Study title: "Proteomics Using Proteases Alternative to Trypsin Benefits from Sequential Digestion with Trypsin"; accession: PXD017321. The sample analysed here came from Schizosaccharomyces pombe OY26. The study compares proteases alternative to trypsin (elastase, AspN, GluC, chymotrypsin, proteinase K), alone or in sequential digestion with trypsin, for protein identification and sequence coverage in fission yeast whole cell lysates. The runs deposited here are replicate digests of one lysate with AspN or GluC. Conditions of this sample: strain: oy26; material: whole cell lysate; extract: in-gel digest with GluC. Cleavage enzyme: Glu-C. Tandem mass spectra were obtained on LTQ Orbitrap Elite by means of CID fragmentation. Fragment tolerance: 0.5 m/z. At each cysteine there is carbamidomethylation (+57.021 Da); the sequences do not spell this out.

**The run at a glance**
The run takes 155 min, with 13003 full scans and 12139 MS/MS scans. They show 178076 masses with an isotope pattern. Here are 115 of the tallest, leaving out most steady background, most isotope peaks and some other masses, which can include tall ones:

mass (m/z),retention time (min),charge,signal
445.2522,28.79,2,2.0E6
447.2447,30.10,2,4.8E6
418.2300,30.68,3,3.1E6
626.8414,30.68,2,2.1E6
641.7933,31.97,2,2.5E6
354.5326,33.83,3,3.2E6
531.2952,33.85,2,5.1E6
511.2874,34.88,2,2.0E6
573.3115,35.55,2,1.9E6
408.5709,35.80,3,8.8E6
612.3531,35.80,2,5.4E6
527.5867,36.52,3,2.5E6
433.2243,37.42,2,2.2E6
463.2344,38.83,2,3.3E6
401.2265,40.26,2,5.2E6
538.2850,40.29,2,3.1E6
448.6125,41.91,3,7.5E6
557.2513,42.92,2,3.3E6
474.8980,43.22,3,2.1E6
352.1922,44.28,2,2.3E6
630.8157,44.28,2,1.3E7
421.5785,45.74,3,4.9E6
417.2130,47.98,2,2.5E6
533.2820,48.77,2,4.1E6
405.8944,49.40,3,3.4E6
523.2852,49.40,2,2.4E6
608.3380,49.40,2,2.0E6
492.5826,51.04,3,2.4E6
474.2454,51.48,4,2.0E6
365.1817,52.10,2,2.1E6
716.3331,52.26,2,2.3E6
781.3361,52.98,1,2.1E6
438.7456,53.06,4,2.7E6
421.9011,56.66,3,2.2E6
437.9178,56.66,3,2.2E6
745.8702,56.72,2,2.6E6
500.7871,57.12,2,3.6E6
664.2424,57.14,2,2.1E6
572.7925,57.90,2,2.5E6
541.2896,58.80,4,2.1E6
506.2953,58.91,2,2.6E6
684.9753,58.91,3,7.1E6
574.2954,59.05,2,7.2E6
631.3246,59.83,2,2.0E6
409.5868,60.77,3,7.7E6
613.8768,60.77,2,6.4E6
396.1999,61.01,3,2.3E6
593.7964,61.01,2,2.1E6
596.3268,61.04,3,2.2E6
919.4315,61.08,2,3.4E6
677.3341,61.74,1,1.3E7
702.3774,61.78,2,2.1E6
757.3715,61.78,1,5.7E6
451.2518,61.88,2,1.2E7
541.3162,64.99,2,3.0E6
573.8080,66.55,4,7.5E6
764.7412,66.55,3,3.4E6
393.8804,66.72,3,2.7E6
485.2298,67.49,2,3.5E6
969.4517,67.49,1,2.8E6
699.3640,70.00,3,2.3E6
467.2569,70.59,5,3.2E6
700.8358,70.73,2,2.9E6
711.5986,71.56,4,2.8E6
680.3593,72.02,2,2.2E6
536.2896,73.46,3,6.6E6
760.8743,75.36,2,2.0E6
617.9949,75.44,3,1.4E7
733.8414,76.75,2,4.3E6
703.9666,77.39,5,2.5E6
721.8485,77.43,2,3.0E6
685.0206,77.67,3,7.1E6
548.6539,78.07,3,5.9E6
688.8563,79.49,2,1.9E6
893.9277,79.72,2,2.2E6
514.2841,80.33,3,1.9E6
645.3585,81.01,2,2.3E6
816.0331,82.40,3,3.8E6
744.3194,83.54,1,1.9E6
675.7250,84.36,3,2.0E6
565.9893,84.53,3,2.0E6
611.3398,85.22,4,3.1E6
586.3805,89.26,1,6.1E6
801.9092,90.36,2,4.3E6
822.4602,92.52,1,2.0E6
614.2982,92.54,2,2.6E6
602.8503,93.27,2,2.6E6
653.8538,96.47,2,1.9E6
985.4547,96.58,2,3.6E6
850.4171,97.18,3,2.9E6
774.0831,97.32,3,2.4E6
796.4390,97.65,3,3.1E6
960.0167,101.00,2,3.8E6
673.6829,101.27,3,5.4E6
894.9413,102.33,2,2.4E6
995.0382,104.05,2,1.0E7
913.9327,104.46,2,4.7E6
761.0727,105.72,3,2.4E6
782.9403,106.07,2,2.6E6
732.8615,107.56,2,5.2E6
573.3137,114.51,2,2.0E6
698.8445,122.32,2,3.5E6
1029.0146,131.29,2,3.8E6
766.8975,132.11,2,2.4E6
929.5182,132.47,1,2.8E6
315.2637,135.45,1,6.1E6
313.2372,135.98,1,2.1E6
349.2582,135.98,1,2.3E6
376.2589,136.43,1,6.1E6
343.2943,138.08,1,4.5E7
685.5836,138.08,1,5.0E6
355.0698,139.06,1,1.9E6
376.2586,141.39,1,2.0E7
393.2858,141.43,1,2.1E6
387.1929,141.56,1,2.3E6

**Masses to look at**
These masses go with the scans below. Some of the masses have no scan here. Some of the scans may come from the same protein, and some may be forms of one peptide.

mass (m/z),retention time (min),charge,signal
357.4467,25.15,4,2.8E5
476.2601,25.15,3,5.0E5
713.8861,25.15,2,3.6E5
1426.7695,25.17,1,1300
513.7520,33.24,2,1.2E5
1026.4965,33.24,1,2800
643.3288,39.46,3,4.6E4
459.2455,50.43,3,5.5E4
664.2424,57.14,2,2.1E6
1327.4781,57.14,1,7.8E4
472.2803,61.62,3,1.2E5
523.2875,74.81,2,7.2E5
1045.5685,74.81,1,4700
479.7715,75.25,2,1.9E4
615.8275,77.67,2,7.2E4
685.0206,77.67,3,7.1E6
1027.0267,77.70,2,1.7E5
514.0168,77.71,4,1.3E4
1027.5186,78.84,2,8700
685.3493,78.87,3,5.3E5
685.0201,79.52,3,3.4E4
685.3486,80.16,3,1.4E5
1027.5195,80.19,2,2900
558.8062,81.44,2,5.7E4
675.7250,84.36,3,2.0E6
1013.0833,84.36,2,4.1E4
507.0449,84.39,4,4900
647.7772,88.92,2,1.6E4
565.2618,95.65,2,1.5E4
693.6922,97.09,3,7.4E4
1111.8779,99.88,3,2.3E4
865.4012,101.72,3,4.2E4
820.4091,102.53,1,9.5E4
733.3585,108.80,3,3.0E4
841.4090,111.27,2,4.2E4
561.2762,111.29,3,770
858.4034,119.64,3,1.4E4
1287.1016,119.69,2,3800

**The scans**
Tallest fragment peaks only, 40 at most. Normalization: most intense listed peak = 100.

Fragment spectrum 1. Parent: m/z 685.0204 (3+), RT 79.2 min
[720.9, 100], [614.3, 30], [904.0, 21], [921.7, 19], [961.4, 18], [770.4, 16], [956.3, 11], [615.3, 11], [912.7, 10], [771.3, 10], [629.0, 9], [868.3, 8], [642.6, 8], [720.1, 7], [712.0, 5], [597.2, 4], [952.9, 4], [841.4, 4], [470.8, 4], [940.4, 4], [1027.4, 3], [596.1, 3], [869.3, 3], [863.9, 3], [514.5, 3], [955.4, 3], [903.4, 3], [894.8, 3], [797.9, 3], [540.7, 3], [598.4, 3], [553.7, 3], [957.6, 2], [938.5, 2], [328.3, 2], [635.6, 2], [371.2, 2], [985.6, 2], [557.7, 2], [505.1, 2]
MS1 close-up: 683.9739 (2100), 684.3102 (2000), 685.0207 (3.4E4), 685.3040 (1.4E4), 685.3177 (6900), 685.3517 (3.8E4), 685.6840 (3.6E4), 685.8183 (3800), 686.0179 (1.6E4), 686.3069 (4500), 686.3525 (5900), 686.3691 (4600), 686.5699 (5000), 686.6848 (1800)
Rank 1: LVDWGKAVASANARPPTADN, 99%
Protein: Probable pyruvate decarboxylase Pdc101 (pdc101, Q92345)
Peaks accounted for:
720.9 b14++
614.3 y6+
961.4 b19++ or y19-H2O++
770.4 y7+ or b7+
615.3 y6+ iso1
868.3 b17++
470.8 b9++
940.4 b9+
1027.4 b10+
596.1 y6-H2O+
955.4 y9+
903.4 b18++
328.3 b3+

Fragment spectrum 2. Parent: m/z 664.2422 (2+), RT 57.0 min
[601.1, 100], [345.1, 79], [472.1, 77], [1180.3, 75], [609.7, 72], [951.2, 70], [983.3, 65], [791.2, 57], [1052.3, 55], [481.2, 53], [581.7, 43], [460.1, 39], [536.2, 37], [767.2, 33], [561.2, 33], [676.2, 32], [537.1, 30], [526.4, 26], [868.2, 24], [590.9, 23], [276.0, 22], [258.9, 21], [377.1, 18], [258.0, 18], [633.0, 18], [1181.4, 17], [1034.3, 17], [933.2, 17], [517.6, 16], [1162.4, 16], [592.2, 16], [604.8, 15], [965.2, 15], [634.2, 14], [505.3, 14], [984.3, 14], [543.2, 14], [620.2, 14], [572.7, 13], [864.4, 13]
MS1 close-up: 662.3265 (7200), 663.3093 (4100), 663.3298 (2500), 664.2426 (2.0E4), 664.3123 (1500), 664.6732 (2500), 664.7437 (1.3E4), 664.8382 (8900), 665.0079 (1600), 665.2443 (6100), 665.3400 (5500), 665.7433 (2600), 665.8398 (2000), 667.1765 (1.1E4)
Rank 1: CAIDTDDCTQE, 99%
Protein: Probable pyruvate decarboxylase Pdc101 (pdc101, Q92345)
Peaks accounted for:
345.1 b3+
1180.3 b10+
951.2 b8+
983.3 y8+
791.2 b7+
1052.3 b9+
460.1 b4+
767.2 y6+
561.2 b5+
676.2 b6+
537.1 y4+
868.2 y7+
276.0 y2+
377.1 y3+
258.0 y2-H2O+
1181.4 b10+ iso1
1034.3 b9-H2O+
933.2 b8-H2O+
1162.4 b10-H2O+
965.2 y8-H2O+
984.3 y8+ iso1
543.2 b5-H2O+

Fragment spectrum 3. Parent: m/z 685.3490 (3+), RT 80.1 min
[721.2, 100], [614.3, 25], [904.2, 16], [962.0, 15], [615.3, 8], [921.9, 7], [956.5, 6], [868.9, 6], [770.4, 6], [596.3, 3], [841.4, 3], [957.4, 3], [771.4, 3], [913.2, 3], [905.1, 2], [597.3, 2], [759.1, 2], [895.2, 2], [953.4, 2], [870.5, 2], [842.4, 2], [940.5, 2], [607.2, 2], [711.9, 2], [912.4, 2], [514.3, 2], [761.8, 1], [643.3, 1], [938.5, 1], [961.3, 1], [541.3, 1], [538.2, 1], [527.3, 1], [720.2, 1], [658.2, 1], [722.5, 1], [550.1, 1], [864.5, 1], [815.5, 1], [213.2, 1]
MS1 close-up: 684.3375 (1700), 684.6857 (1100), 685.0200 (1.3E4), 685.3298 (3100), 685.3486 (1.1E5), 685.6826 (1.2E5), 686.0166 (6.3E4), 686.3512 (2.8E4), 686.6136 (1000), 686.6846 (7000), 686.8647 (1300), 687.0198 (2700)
Rank 1: LVDWGKAVASAN(deam)ARPPTADN, 85%
Protein: Probable pyruvate decarboxylase Pdc101 (pdc101, Q92345)
Peaks accounted for:
721.2 b14++
614.3 y6+
904.2 b18++
962.0 y19-H2O++ or b19++
615.3 y6+ iso1
921.9 y18++
956.5 y9+
868.9 b17++
596.3 y6-H2O+
841.4 y8+
957.4 y9+ iso1
895.2 b18-H2O++
842.4 y8+ iso1

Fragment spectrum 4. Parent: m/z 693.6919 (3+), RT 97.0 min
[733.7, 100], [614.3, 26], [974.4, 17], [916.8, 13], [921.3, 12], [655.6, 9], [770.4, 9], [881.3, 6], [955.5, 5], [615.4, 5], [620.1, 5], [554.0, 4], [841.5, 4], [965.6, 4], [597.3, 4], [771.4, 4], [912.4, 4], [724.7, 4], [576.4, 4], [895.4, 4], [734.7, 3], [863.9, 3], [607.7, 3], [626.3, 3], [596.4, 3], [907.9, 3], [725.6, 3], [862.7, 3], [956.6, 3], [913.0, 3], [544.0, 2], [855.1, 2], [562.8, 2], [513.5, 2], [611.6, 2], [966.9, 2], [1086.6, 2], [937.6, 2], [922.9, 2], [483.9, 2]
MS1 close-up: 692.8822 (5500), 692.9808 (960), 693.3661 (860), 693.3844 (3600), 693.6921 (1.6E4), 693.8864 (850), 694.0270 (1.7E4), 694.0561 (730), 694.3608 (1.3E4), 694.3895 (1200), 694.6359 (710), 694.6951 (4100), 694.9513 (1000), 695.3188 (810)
Relative to scan 1, this peptide measures about 26.01 Da heavier. The peaks in common include scan 1's y6+ and y9+. Shifted by that mass, divided by the ion's charge: scan 1's b14++ to 733.7, b18++ to 916.8.
Rank 1: (+26)-LVDWGKAVASANARPPTADN, 80%
Protein: Probable pyruvate decarboxylase Pdc101 (pdc101, Q92345), if the peptide is right
Peaks accounted for:
733.7 b14++
614.3 y6+
974.4 b19++
916.8 b18++
921.3 y18++
655.6 b13++
770.4 y7+
955.5 y9+
615.4 y6+ iso1
841.5 y8+
597.3 b5+
771.4 y7+ iso1
895.4 b8+
956.6 y9+ iso1
562.8 b11++
937.6 y9-H2O+

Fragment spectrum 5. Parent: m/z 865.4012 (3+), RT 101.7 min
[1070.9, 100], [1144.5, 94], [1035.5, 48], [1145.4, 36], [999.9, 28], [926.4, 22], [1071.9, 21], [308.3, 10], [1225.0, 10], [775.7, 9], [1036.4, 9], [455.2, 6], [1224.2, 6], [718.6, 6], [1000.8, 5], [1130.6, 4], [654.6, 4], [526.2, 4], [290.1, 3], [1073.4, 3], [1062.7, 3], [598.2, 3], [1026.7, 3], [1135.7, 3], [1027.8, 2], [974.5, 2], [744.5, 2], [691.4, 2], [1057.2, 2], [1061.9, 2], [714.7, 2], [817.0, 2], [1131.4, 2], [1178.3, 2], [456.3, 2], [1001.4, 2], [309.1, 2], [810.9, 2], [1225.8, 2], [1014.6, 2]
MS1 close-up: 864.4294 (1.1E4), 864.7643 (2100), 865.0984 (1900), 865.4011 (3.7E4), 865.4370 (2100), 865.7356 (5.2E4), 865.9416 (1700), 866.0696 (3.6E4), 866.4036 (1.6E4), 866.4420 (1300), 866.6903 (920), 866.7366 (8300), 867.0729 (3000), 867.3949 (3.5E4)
Rank 1: IQIHDGPYNRIQNWDFAAFCE, 99%
Protein: Probable pyruvate decarboxylase Pdc101 (pdc101, Q92345)
Peaks accounted for:
1070.9 b18++
1144.5 b19++
1035.5 b17++
999.9 b16++
926.4 b15++
308.3 y2+
775.7 b13++
455.2 y3+
1224.2 b20++
718.6 b12++
654.6 b11++
526.2 y4+
290.1 y2-H2O+
598.2 b10++
456.3 y3+ iso1

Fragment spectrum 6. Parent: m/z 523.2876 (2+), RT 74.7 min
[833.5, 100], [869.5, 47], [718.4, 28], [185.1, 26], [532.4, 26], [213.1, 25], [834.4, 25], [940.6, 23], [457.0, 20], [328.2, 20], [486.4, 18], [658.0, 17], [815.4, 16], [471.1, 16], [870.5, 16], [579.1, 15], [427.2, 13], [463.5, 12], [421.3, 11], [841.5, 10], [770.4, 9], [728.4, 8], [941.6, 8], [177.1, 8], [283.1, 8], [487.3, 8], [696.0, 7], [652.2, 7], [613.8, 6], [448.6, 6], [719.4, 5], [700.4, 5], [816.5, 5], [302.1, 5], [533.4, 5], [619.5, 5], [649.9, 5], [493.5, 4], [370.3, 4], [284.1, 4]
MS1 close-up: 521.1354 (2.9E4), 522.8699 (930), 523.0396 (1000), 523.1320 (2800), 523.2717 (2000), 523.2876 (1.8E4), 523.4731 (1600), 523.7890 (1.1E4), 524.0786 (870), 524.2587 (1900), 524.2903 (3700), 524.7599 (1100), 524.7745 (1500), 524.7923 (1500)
Rank 1: LVDWGKAVAS, 99%
Protein: Probable pyruvate decarboxylase Pdc101 (pdc101, Q92345)
Peaks accounted for:
833.5 y8+
869.5 b8+
718.4 y7+
185.1 a2+
532.4 y6+
213.1 b2+
834.4 y8+ iso1
940.6 b9+
328.2 b3+
486.4 a4+
815.4 y8-H2O+
870.5 b8+ iso1
841.5 a8+
770.4 b7+
941.6 b9+ iso1
177.1 y2+
719.4 y7+ iso1
700.4 y7-H2O+
533.4 y6+ iso1

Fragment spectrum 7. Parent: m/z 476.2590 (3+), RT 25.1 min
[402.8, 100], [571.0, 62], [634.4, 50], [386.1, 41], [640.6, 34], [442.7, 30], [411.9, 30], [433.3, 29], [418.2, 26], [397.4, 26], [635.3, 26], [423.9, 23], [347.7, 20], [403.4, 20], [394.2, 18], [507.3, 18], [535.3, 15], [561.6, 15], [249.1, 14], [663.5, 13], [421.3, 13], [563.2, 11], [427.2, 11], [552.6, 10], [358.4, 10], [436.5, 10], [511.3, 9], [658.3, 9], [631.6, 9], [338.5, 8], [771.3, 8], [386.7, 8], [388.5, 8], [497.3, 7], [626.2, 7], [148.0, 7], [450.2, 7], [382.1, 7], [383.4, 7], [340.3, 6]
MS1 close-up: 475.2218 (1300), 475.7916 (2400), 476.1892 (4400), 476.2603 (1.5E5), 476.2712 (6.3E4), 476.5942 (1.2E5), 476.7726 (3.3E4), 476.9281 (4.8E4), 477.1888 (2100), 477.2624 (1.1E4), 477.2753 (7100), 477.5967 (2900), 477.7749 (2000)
Rank 1: TGKAKGLHAKTGEE, 99%
Protein: Probable pyruvate decarboxylase Pdc101 (pdc101, Q92345)
Peaks accounted for:
571.0 y11++
634.4 y6+
386.1 y7++
640.6 b13++
442.7 y8++ or y13+++
397.4 b8++
635.3 y6+ iso1
423.9 y12+++ or b9-H2O++
535.3 y10++
663.5 y13++
563.2 y5+
358.4 b4+
631.6 b13-H2O++
771.3 y7+
388.5 b8-H2O++
497.3 b10++
148.0 y1+
340.3 b4-H2O+

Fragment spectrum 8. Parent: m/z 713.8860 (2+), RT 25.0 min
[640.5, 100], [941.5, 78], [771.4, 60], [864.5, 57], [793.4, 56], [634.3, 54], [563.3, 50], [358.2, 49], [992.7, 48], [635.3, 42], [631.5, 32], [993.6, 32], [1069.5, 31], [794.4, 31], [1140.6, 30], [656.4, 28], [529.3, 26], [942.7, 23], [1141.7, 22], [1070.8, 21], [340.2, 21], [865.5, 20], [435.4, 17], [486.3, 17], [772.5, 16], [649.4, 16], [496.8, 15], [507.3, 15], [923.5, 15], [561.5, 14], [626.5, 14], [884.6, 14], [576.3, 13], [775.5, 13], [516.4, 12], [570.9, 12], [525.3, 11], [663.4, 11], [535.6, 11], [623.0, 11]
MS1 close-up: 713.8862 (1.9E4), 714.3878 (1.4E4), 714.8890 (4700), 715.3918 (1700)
The same neutral mass as scan 7, at another charge and at about the same time. Shared peaks include that scan's b10++, b13++, y5+, y6+, y7+, y10++, y11++ and y13++.
Rank 1: TGKAKGLHAKTGEE, 99%
Protein: Probable pyruvate decarboxylase Pdc101 (pdc101, Q92345)
Peaks accounted for:
640.5 b13++
941.5 y9+
771.4 y7+
864.5 b9+
793.4 b8+
634.3 y6+
563.3 y5+
358.2 b4+
992.7 b10+
993.6 b10+ iso1
1069.5 y10+
794.4 b8+ iso1
1140.6 y11+
656.4 b7+
942.7 y9+ iso1
1141.7 y11+ iso1
340.2 b4-H2O+
865.5 b9+ iso1
435.4 y4+
486.3 b5+
772.5 y7+ iso1
496.8 b10++
923.5 y9-H2O+
775.5 b8-H2O+
570.9 y11++
525.3 b6-H2O+
663.4 y13++
535.6 y10++

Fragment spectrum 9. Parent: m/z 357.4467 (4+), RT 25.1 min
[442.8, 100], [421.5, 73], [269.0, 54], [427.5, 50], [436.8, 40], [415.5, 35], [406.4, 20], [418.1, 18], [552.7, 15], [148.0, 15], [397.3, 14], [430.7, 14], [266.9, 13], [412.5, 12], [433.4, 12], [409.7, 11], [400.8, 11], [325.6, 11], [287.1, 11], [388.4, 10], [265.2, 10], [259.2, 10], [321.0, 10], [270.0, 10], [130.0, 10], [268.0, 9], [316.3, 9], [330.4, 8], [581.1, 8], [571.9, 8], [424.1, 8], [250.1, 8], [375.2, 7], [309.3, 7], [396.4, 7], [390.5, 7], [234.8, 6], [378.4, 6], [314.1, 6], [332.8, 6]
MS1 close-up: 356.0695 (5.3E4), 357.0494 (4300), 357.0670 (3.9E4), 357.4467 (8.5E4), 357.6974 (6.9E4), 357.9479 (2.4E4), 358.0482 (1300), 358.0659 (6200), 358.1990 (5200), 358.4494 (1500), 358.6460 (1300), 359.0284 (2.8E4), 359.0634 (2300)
Rank 1: TGKAKGLHAKTGEE, 90%
Protein: Probable pyruvate decarboxylase Pdc101 (pdc101, Q92345)
Peaks accounted for:
442.8 y8++ or y13+++
427.5 b13+++
148.0 y1+
397.3 b8++
287.1 b3+
388.4 b8-H2O++

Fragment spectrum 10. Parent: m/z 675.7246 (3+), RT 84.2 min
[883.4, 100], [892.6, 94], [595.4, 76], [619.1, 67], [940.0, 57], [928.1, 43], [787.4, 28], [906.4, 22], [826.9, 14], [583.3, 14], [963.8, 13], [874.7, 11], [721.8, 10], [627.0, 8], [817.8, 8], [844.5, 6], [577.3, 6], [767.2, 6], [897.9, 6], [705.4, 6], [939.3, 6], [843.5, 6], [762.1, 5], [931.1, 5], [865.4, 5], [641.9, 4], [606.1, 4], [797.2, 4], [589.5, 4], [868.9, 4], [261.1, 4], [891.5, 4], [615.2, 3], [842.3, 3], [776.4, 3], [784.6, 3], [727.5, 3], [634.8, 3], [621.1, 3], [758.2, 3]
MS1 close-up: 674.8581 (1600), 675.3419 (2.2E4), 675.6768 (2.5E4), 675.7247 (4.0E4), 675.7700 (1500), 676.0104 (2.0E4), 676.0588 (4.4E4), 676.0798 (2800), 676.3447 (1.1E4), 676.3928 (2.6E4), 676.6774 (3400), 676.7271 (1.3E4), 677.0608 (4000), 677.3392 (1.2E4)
Rank 1: LTSAIKVALQNKEGPTLIE, 99%
Protein: Probable pyruvate decarboxylase Pdc101 (pdc101, Q92345)
Peaks accounted for:
883.4 b17++
940.0 b18++
906.4 y17++
826.9 y15++ or b16++
261.1 y2+
784.6 b8+
727.5 b14++

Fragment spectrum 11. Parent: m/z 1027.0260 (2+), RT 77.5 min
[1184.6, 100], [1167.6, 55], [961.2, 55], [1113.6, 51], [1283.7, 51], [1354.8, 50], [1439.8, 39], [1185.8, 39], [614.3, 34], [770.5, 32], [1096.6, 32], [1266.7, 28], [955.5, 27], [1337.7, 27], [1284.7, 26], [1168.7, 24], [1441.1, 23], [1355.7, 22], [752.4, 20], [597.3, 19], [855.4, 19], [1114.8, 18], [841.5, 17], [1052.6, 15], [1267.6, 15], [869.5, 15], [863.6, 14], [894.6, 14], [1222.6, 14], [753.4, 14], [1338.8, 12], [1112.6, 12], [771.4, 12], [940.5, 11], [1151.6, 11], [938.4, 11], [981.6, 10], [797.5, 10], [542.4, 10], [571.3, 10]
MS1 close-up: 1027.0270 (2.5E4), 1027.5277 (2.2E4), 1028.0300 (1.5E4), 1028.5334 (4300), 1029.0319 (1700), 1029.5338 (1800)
Same neutral mass as scan 1, at another charge, but 2 min earlier. Shared peaks include that scan's b9+, y6+ and y9+.
Rank 1: LVDWGKAVASANARPPTADN, 99%
Protein: Probable pyruvate decarboxylase Pdc101 (pdc101, Q92345)
Peaks accounted for:
1184.6 y12+
1167.6 y12-NH3+
961.2 b19++
1113.6 y11+
1283.7 y13+
1354.8 y14+
1439.8 b14+
1185.8 y12+ iso1
614.3 y6+
770.5 y7+ or b7+
1096.6 y11-NH3+
1266.7 b13-NH3+ or y13-NH3+
955.5 y9+
1337.7 y14-NH3+
1284.7 y13+ iso1
1168.7 y12-NH3+ iso1
1355.7 y14+ iso1
752.4 y7-H2O+ or b7-H2O+
597.3 y6-NH3+
1114.8 y11+ iso1
841.5 y8+
869.5 b8+
863.6 y17++
1338.8 y14-NH3+ iso1
940.5 b9+
938.4 y9-NH3+
571.3 b5+

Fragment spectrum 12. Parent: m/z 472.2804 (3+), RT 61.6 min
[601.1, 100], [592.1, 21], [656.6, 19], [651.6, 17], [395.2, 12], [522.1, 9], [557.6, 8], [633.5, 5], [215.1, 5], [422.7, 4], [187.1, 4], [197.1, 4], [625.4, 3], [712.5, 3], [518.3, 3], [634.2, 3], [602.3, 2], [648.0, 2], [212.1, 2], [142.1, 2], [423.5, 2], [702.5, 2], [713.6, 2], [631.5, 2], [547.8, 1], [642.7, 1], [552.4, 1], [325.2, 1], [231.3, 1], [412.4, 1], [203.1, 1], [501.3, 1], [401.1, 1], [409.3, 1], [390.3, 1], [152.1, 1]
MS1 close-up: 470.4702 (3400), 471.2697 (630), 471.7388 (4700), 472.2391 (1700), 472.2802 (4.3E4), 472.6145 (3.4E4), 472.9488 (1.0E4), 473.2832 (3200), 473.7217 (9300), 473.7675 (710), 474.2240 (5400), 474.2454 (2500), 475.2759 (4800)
Rank 1: LTSAIKVALQNKE, 99%
Protein: Probable pyruvate decarboxylase Pdc101 (pdc101, Q92345)
Peaks accounted for:
601.1 y11++
592.1 y11-H2O++
651.6 y12++
522.1 y9++
557.6 y10++
215.1 b2+
197.1 b2-H2O+
518.3 y4+
702.5 y6+

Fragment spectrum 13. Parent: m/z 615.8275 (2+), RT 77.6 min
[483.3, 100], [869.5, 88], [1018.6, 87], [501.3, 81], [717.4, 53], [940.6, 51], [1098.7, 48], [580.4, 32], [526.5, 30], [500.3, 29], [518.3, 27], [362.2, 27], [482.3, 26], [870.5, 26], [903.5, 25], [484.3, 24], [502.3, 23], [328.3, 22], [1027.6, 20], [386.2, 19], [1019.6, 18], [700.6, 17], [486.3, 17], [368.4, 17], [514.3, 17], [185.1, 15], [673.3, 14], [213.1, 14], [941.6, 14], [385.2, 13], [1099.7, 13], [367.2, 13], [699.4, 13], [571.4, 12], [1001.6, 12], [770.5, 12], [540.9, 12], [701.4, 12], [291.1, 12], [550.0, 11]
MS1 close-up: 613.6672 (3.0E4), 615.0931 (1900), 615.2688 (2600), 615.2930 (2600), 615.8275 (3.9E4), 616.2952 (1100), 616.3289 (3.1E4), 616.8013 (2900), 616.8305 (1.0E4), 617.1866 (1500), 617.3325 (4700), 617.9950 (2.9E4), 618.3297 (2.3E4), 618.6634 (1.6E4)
Against scan 6, this peptide measures about 185.08 Da heavier. Recurring here: scan 6's b2+, b3+, b7+, b8+ and b9+. Shifted by that mass: that scan's y2+ to 362.2 (y4+ here), y6+ to 717.4 (y8+ here), y7+ to 903.5 (y9+ here), y8+ to 1018.6 (y10+ here).
Rank 1: LVDWGKAVASAN, 99%
Protein: Probable pyruvate decarboxylase Pdc101 (pdc101, Q92345)
Peaks accounted for:
869.5 b8+
1018.6 y10+
717.4 y8+
940.6 b9+
1098.7 b11+
362.2 y4+
870.5 b8+ iso1
903.5 y9+
328.3 b3+
1027.6 b10+
1019.6 y10+ iso1
486.3 a4+
514.3 b4+
185.1 a2+
213.1 b2+
941.6 b9+ iso1
1099.7 b11+ iso1
699.4 b6+
571.4 b5+
1001.6 y10-NH3+
770.5 b7+
291.1 y3+
550.0 b11++

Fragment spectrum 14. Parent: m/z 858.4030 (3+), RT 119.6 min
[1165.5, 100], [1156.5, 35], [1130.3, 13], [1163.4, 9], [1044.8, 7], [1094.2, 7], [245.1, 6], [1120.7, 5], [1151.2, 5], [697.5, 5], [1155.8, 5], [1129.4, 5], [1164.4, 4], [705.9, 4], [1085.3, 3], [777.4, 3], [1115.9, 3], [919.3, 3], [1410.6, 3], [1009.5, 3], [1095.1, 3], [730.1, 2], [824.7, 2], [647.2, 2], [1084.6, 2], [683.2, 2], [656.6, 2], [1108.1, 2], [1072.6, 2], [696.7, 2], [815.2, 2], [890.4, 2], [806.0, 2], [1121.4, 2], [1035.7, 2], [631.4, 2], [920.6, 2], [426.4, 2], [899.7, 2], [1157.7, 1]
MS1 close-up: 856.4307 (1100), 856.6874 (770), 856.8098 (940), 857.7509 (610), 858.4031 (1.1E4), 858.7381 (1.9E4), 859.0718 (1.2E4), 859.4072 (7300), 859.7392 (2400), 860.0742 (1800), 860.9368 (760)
Rank 1: VEMQWGHIGWSVPSAMGYAVAAPE, 90%
Protein: Probable pyruvate decarboxylase Pdc101 (pdc101, Q92345)
Peaks accounted for:
1165.5 b22++
1156.5 b22-H2O++ or b22-NH3++
1163.4 y12+
1094.2 b20++
245.1 y2+
1120.7 b21-H2O++
1129.4 b21++
1164.4 y12+ iso1
705.9 b12++
777.4 y8+
1410.6 b12+

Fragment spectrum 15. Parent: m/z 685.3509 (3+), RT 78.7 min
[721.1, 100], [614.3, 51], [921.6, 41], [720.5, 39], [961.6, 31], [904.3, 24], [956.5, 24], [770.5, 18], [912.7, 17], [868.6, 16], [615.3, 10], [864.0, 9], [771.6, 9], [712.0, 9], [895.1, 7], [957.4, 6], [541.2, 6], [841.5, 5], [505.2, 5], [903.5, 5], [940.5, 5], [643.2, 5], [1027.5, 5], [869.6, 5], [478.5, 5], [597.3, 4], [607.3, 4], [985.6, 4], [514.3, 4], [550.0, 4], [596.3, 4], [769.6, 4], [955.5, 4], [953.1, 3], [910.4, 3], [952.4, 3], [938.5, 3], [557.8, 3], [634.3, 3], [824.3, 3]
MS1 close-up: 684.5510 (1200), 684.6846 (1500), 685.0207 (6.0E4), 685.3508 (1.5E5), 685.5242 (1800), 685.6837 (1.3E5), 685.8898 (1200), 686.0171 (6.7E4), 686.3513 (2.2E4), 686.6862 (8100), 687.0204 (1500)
Same precursor as scan 3. The peaks in common include scan 3's b14++, b17++, b18++, y6+, y9+ and y18++.
Rank 1: LVDWGKAVASAN(deam)ARPPTADN, 98%
Protein: Probable pyruvate decarboxylase Pdc101 (pdc101, Q92345)
Peaks accounted for:
721.1 b14++
614.3 y6+
921.6 y18++
961.6 b19++
904.3 b18++
956.5 y9+
770.5 y7+ or b7+
912.7 y18-H2O++ or a9+
868.6 b17++
615.3 y6+ iso1
864.0 y17++
712.0 b14-H2O++
957.4 y9+ iso1
940.5 b9+
550.0 b11++
596.3 y6-H2O+
769.6 b15++
938.5 y9-H2O+
557.8 y11++

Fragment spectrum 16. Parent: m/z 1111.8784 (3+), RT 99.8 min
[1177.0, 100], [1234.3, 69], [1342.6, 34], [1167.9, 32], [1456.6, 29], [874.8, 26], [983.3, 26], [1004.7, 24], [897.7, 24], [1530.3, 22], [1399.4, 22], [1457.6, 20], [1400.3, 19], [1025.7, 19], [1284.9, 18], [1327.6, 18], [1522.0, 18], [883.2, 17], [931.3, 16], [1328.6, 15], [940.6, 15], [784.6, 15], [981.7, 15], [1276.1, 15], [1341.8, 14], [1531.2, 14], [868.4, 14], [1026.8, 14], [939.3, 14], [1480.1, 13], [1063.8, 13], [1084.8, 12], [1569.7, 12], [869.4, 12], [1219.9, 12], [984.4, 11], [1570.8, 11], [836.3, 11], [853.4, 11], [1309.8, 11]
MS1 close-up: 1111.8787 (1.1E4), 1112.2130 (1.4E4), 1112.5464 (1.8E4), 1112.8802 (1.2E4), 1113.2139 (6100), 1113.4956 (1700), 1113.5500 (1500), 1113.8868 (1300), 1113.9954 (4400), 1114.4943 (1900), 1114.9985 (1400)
Compared with scan 10, this peptide measures about 1308.46 Da heavier. Recurring here: scan 10's b8+ and b17++. Shifted by that mass: that scan's y2+ to 1569.7 (y13+ here).
Rank 1: LTSAIKVALQNKEGPTLIECAIDTDDCTQE, 90%
Protein: Probable pyruvate decarboxylase Pdc101 (pdc101, Q92345)
Peaks accounted for:
1456.6 y12+
983.3 y8+
897.7 b9+
1399.4 b26++
1457.6 y12+ iso1
1025.7 b10+
1327.6 y11+
883.2 b17++
1328.6 y11+ iso1
784.6 b8+
1341.8 b25++
868.4 y7+
1026.8 b10+ iso1
1569.7 y13+
984.4 y8+ iso1
1570.8 y13+ iso1

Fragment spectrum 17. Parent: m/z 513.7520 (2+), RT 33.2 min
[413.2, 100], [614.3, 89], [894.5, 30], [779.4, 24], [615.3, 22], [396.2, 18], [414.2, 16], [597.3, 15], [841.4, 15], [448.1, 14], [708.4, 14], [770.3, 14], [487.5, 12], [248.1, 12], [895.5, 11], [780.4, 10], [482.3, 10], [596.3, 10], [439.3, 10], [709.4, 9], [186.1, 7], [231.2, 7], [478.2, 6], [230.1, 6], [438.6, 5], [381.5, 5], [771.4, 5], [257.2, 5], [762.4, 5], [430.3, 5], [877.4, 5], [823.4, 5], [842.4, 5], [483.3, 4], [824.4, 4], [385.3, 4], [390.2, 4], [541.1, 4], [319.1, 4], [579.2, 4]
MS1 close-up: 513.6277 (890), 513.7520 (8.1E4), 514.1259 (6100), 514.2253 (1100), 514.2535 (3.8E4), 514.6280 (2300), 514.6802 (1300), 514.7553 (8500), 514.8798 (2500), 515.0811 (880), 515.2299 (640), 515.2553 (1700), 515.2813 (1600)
Compared with scan 11, this peptide measures about 1026.55 Da lighter. The peaks in common include that scan's y6+ and y8+. Moved by the same mass: scan 11's b14+ to 413.2 (b4+ here).
Rank 1: ANARPPTADN, 99%
Protein: Probable pyruvate decarboxylase Pdc101 (pdc101, Q92345)
Peaks accounted for:
413.2 b4+
614.3 y6+
894.5 b9+
779.4 b8+
615.3 y6+ iso1
396.2 b4-NH3+
414.2 b4+ iso1
597.3 y6-NH3+
841.4 y8+
708.4 b7+
770.3 y7+
248.1 y2+
895.5 b9+ iso1
780.4 b8+ iso1
482.3 a5+
596.3 y6-H2O+
186.1 b2+
231.2 y2-NH3+
478.2 y9++
230.1 y2-H2O+
771.4 y7+ iso1
257.2 b3+
762.4 b8-NH3+
877.4 b9-NH3+
823.4 y8-H2O+
842.4 y8+ iso1
385.3 a4+
390.2 b8++
319.1 y3+

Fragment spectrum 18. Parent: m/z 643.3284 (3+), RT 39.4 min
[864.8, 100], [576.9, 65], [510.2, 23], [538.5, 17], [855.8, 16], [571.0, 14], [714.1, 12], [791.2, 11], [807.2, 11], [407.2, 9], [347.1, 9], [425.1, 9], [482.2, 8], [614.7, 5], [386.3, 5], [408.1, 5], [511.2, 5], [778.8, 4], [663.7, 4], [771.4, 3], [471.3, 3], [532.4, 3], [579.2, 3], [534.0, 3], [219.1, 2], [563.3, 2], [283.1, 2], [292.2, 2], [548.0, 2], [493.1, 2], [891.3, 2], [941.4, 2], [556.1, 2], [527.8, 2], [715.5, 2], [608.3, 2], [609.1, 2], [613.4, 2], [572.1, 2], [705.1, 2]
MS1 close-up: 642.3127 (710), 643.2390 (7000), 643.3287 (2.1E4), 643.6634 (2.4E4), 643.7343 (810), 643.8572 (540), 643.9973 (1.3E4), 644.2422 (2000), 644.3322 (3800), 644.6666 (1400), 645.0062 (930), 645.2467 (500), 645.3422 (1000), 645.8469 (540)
Against scan 8, the neutral mass is about 501.21 Da heavier. Shared peaks include that scan's y5+, y9+ and y13++. Shifted by that mass, divided by the ion's charge: that scan's b13++ to 891.3 (b18++ here).
Rank 1: SLN(deam)GETGKAKGLHAKTGEE, 75%
Protein: Probable pyruvate decarboxylase Pdc101 (pdc101, Q92345), if the peptide is right
Peaks accounted for:
864.8 y17++
576.9 y17+++
538.5 y16+++
855.8 y17-H2O++ or y17-NH3++
714.1 y14++
807.2 y16++
614.7 y18+++
778.8 y15++
663.7 y13++
471.3 y9++
579.2 b12++
563.3 y5+
891.3 b18++
941.4 y9+

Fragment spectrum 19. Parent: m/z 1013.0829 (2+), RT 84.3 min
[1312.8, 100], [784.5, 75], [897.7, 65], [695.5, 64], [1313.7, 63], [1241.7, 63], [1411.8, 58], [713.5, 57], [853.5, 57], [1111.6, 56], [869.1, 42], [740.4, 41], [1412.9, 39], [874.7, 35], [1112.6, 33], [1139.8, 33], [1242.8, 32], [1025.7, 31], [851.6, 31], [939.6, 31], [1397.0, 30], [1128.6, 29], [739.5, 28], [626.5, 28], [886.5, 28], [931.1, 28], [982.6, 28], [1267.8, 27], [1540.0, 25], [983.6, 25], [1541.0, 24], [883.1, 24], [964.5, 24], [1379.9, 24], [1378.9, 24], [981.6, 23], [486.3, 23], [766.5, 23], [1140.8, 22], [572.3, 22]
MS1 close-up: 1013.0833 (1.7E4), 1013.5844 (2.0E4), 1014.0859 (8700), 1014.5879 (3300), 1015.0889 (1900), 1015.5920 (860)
The same neutral mass as scan 10, in a different charge state and at about the same time. The peaks in common include that scan's b8+, b17++ and b18++.
Rank 1: LTSAIKVALQNKEGPTLIE, 99%
Protein: Probable pyruvate decarboxylase Pdc101 (pdc101, Q92345)
Peaks accounted for:
1312.8 y12+
784.5 b8+
897.7 b9+
695.5 b7-H2O+
1313.7 y12+ iso1
1241.7 y11+
1411.8 y13+
713.5 b7+
740.4 y7-H2O+
1412.9 y13+ iso1
1139.8 b11+
1242.8 y11+ iso1
1025.7 b10+
939.6 b18++
1397.0 b13+
1128.6 y10+
886.5 y8+
982.6 y9-H2O+
1267.8 b12+
1540.0 y14+
1541.0 y14+ iso1
883.1 b17++
1379.9 b13-NH3+
1378.9 b13-H2O+
486.3 b5+
766.5 b8-H2O+
1140.8 b11+ iso1
572.3 y5+

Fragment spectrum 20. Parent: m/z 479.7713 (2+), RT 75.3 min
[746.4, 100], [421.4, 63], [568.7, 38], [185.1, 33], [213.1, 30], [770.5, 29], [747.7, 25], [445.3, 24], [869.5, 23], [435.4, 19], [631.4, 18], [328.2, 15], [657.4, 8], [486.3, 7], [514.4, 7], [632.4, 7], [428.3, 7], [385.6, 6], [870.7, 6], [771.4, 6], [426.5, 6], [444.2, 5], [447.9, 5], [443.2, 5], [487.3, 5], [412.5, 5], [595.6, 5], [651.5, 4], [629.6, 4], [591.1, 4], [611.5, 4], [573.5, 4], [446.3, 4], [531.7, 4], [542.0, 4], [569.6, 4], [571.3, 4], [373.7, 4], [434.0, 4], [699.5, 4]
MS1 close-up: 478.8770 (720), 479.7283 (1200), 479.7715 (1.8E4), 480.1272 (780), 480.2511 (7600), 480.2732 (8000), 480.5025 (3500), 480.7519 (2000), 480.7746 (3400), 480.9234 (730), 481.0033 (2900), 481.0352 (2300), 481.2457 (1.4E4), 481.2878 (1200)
Compared with scan 6, the neutral mass is about 87.03 Da lighter. The peaks in common include that scan's b2+, b3+, b7+ and b8+. Shifted by that mass: scan 6's y6+ to 445.3 (y5+ here), y7+ to 631.4 (y6+ here), y8+ to 746.4 (y7+ here).
Rank 1: LVDWGKAVA, 99%
Protein: Probable pyruvate decarboxylase Pdc101 (pdc101, Q92345)
Peaks accounted for:
746.4 y7+
185.1 a2+
213.1 b2+
770.5 b7+
445.3 y5+
869.5 b8+
435.4 b8++
631.4 y6+
328.2 b3+
486.3 a4+
514.4 b4+
632.4 y6+ iso1
428.3 y5-NH3+
771.4 b7+ iso1
446.3 y5+ iso1
571.3 b5+
699.5 b6+

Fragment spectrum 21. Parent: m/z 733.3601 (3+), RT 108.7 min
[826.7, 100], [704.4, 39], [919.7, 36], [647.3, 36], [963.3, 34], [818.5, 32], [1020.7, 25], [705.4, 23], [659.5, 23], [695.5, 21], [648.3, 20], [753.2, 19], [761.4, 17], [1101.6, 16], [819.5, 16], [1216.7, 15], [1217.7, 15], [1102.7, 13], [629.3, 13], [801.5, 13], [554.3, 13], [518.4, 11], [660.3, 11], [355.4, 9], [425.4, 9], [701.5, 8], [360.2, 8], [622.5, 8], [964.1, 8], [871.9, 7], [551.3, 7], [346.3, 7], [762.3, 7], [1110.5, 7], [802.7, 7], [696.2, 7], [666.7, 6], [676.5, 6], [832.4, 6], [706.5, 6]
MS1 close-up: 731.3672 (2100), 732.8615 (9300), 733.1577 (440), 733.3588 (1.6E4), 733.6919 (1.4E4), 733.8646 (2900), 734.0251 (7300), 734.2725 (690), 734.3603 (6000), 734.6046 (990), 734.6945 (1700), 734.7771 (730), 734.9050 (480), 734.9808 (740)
Rank 1: TGDSWFN(deam)GLQMKLPAGAKFE, 98%
Protein: Probable pyruvate decarboxylase Pdc101 (pdc101, Q92345)
Peaks accounted for:
826.7 y15++
919.7 y16++
963.3 y17++
1020.7 y18++
695.5 y13++
753.2 y14++
554.3 b10++
701.5 y7-H2O+
360.2 y7++
622.5 y6+
551.3 y5+
666.7 y12++
832.4 y8+

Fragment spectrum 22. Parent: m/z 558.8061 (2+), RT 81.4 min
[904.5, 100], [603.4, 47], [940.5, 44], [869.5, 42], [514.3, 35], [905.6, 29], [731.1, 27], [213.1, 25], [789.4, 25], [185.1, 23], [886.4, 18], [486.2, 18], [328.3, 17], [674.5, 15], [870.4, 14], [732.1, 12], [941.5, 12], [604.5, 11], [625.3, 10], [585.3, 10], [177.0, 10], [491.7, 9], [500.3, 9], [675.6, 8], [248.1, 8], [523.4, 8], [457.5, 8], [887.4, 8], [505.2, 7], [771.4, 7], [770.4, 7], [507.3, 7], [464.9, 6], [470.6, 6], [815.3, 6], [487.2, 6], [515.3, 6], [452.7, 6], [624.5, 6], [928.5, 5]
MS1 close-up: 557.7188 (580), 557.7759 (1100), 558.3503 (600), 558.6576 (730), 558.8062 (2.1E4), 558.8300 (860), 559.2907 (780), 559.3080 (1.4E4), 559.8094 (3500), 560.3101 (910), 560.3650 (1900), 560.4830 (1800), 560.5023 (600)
Compared with scan 6, this peptide measures about 71.04 Da heavier. Recurring here: that scan's b2+, b3+, b7+, b8+ and b9+. Moved by the same mass: scan 6's y2+ to 248.1 (y3+ here), y6+ to 603.4 (y7+ here), y7+ to 789.4 (y8+ here), y8+ to 904.5 (y9+ here).
Rank 1: LVDWGKAVASA, 99%
Protein: Probable pyruvate decarboxylase Pdc101 (pdc101, Q92345)
Peaks accounted for:
904.5 y9+
603.4 y7+
940.5 b9+
869.5 b8+
514.3 b4+
905.6 y9+ iso1
213.1 b2+
789.4 y8+
185.1 a2+
886.4 y9-H2O+
486.2 a4+
328.3 b3+
870.4 b8+ iso1
941.5 b9+ iso1
604.5 y7+ iso1
585.3 y7-H2O+
177.0 y2+
248.1 y3+
771.4 y8-H2O+
770.4 b7+
515.3 b4+ iso1
452.7 y9++

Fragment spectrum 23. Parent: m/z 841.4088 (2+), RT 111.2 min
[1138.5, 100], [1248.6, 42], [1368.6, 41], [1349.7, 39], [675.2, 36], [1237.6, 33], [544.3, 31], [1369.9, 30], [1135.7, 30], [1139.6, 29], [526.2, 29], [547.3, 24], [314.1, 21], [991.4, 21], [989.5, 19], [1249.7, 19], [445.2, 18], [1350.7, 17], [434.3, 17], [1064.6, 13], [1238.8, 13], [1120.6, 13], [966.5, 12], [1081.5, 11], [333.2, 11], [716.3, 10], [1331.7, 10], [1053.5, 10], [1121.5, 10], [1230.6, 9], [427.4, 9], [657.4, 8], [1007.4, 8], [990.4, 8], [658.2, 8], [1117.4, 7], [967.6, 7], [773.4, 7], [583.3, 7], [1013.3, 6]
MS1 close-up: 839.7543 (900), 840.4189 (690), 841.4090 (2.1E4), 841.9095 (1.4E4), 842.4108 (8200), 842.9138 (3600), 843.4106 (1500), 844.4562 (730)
Rank 1: TIVMVGDGSFQLTGQE, 99%
Protein: Probable pyruvate decarboxylase Pdc101 (pdc101, Q92345)
Peaks accounted for:
1138.5 y11+
1248.6 b12+
1368.6 y13+
1349.7 b13+
675.2 y6+
1237.6 y12+
544.3 b5+
1139.6 y11+ iso1
526.2 b5-H2O+
547.3 y5+
314.1 b3+
989.5 b10-H2O+
1249.7 b12+ iso1
445.2 b4+
1350.7 b13+ iso1
434.3 y4+
1120.6 y11-H2O+
966.5 y9+
1081.5 y10+
333.2 y3+
716.3 b7+
1331.7 b13-H2O+
1230.6 b12-H2O+
657.4 y6-H2O+
1007.4 b10+
990.4 b10-H2O+ iso1
1117.4 b11-H2O+
967.6 y9+ iso1
773.4 b8+
583.3 b6-H2O+

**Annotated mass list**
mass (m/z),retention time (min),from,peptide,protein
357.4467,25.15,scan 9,TGKAKGLHAKTGEE,pdc101
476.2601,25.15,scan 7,TGKAKGLHAKTGEE,pdc101
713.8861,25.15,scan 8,TGKAKGLHAKTGEE,pdc101
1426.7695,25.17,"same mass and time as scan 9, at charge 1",TGKAKGLHAKTGEE,pdc101
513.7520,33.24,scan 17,ANARPPTADN,pdc101
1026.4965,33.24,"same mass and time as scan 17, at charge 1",ANARPPTADN,pdc101
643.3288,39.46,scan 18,SLN(deam)GETGKAKGLHAKTGEE (uncertain),"pdc101, if the peptide is right"
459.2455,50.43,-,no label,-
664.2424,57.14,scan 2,CAIDTDDCTQE,pdc101
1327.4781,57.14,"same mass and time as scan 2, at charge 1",CAIDTDDCTQE,pdc101
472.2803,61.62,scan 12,LTSAIKVALQNKE,pdc101
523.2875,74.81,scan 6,LVDWGKAVAS,pdc101
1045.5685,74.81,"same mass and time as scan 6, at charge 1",LVDWGKAVAS,pdc101
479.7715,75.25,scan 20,LVDWGKAVA,pdc101
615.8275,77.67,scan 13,LVDWGKAVASAN,pdc101
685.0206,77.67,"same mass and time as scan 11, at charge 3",LVDWGKAVASANARPPTADN,pdc101
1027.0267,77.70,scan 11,LVDWGKAVASANARPPTADN,pdc101
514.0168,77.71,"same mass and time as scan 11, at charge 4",LVDWGKAVASANARPPTADN,pdc101
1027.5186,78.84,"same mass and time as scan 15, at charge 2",LVDWGKAVASAN(deam)ARPPTADN,pdc101
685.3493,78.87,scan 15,LVDWGKAVASAN(deam)ARPPTADN,pdc101
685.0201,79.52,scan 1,LVDWGKAVASANARPPTADN,pdc101
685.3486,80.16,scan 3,LVDWGKAVASAN(deam)ARPPTADN,pdc101
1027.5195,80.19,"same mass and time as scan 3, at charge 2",LVDWGKAVASAN(deam)ARPPTADN,pdc101
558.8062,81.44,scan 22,LVDWGKAVASA,pdc101
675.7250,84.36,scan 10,LTSAIKVALQNKEGPTLIE,pdc101
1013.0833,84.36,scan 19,LTSAIKVALQNKEGPTLIE,pdc101
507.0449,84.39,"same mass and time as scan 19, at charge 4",LTSAIKVALQNKEGPTLIE,pdc101
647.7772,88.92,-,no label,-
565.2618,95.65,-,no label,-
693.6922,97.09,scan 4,(+26)-LVDWGKAVASANARPPTADN (uncertain),"pdc101, if the peptide is right"
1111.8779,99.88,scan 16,LTSAIKVALQNKEGPTLIECAIDTDDCTQE,pdc101
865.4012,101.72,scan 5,IQIHDGPYNRIQNWDFAAFCE,pdc101
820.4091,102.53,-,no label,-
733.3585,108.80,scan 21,TGDSWFN(deam)GLQMKLPAGAKFE,pdc101
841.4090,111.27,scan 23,TIVMVGDGSFQLTGQE,pdc101
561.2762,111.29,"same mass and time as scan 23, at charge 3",TIVMVGDGSFQLTGQE,pdc101
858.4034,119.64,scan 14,VEMQWGHIGWSVPSAMGYAVAAPE,pdc101
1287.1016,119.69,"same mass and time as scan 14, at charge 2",VEMQWGHIGWSVPSAMGYAVAAPE,pdc101

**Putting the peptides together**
- Scans 1, 2, 3, 5, 6, 7, 8, 9, 10, 11, 12, 13, 14, 15, 16, 17, 19, 20, 21, 22 and 23: 15 peptides of Probable pyruvate decarboxylase Pdc101 (pdc101, Q92345). These scans cover residues 394-437, 440-455, 480-500 and 506-569 of its 569 residues. Scans 4 and 18 may belong here too.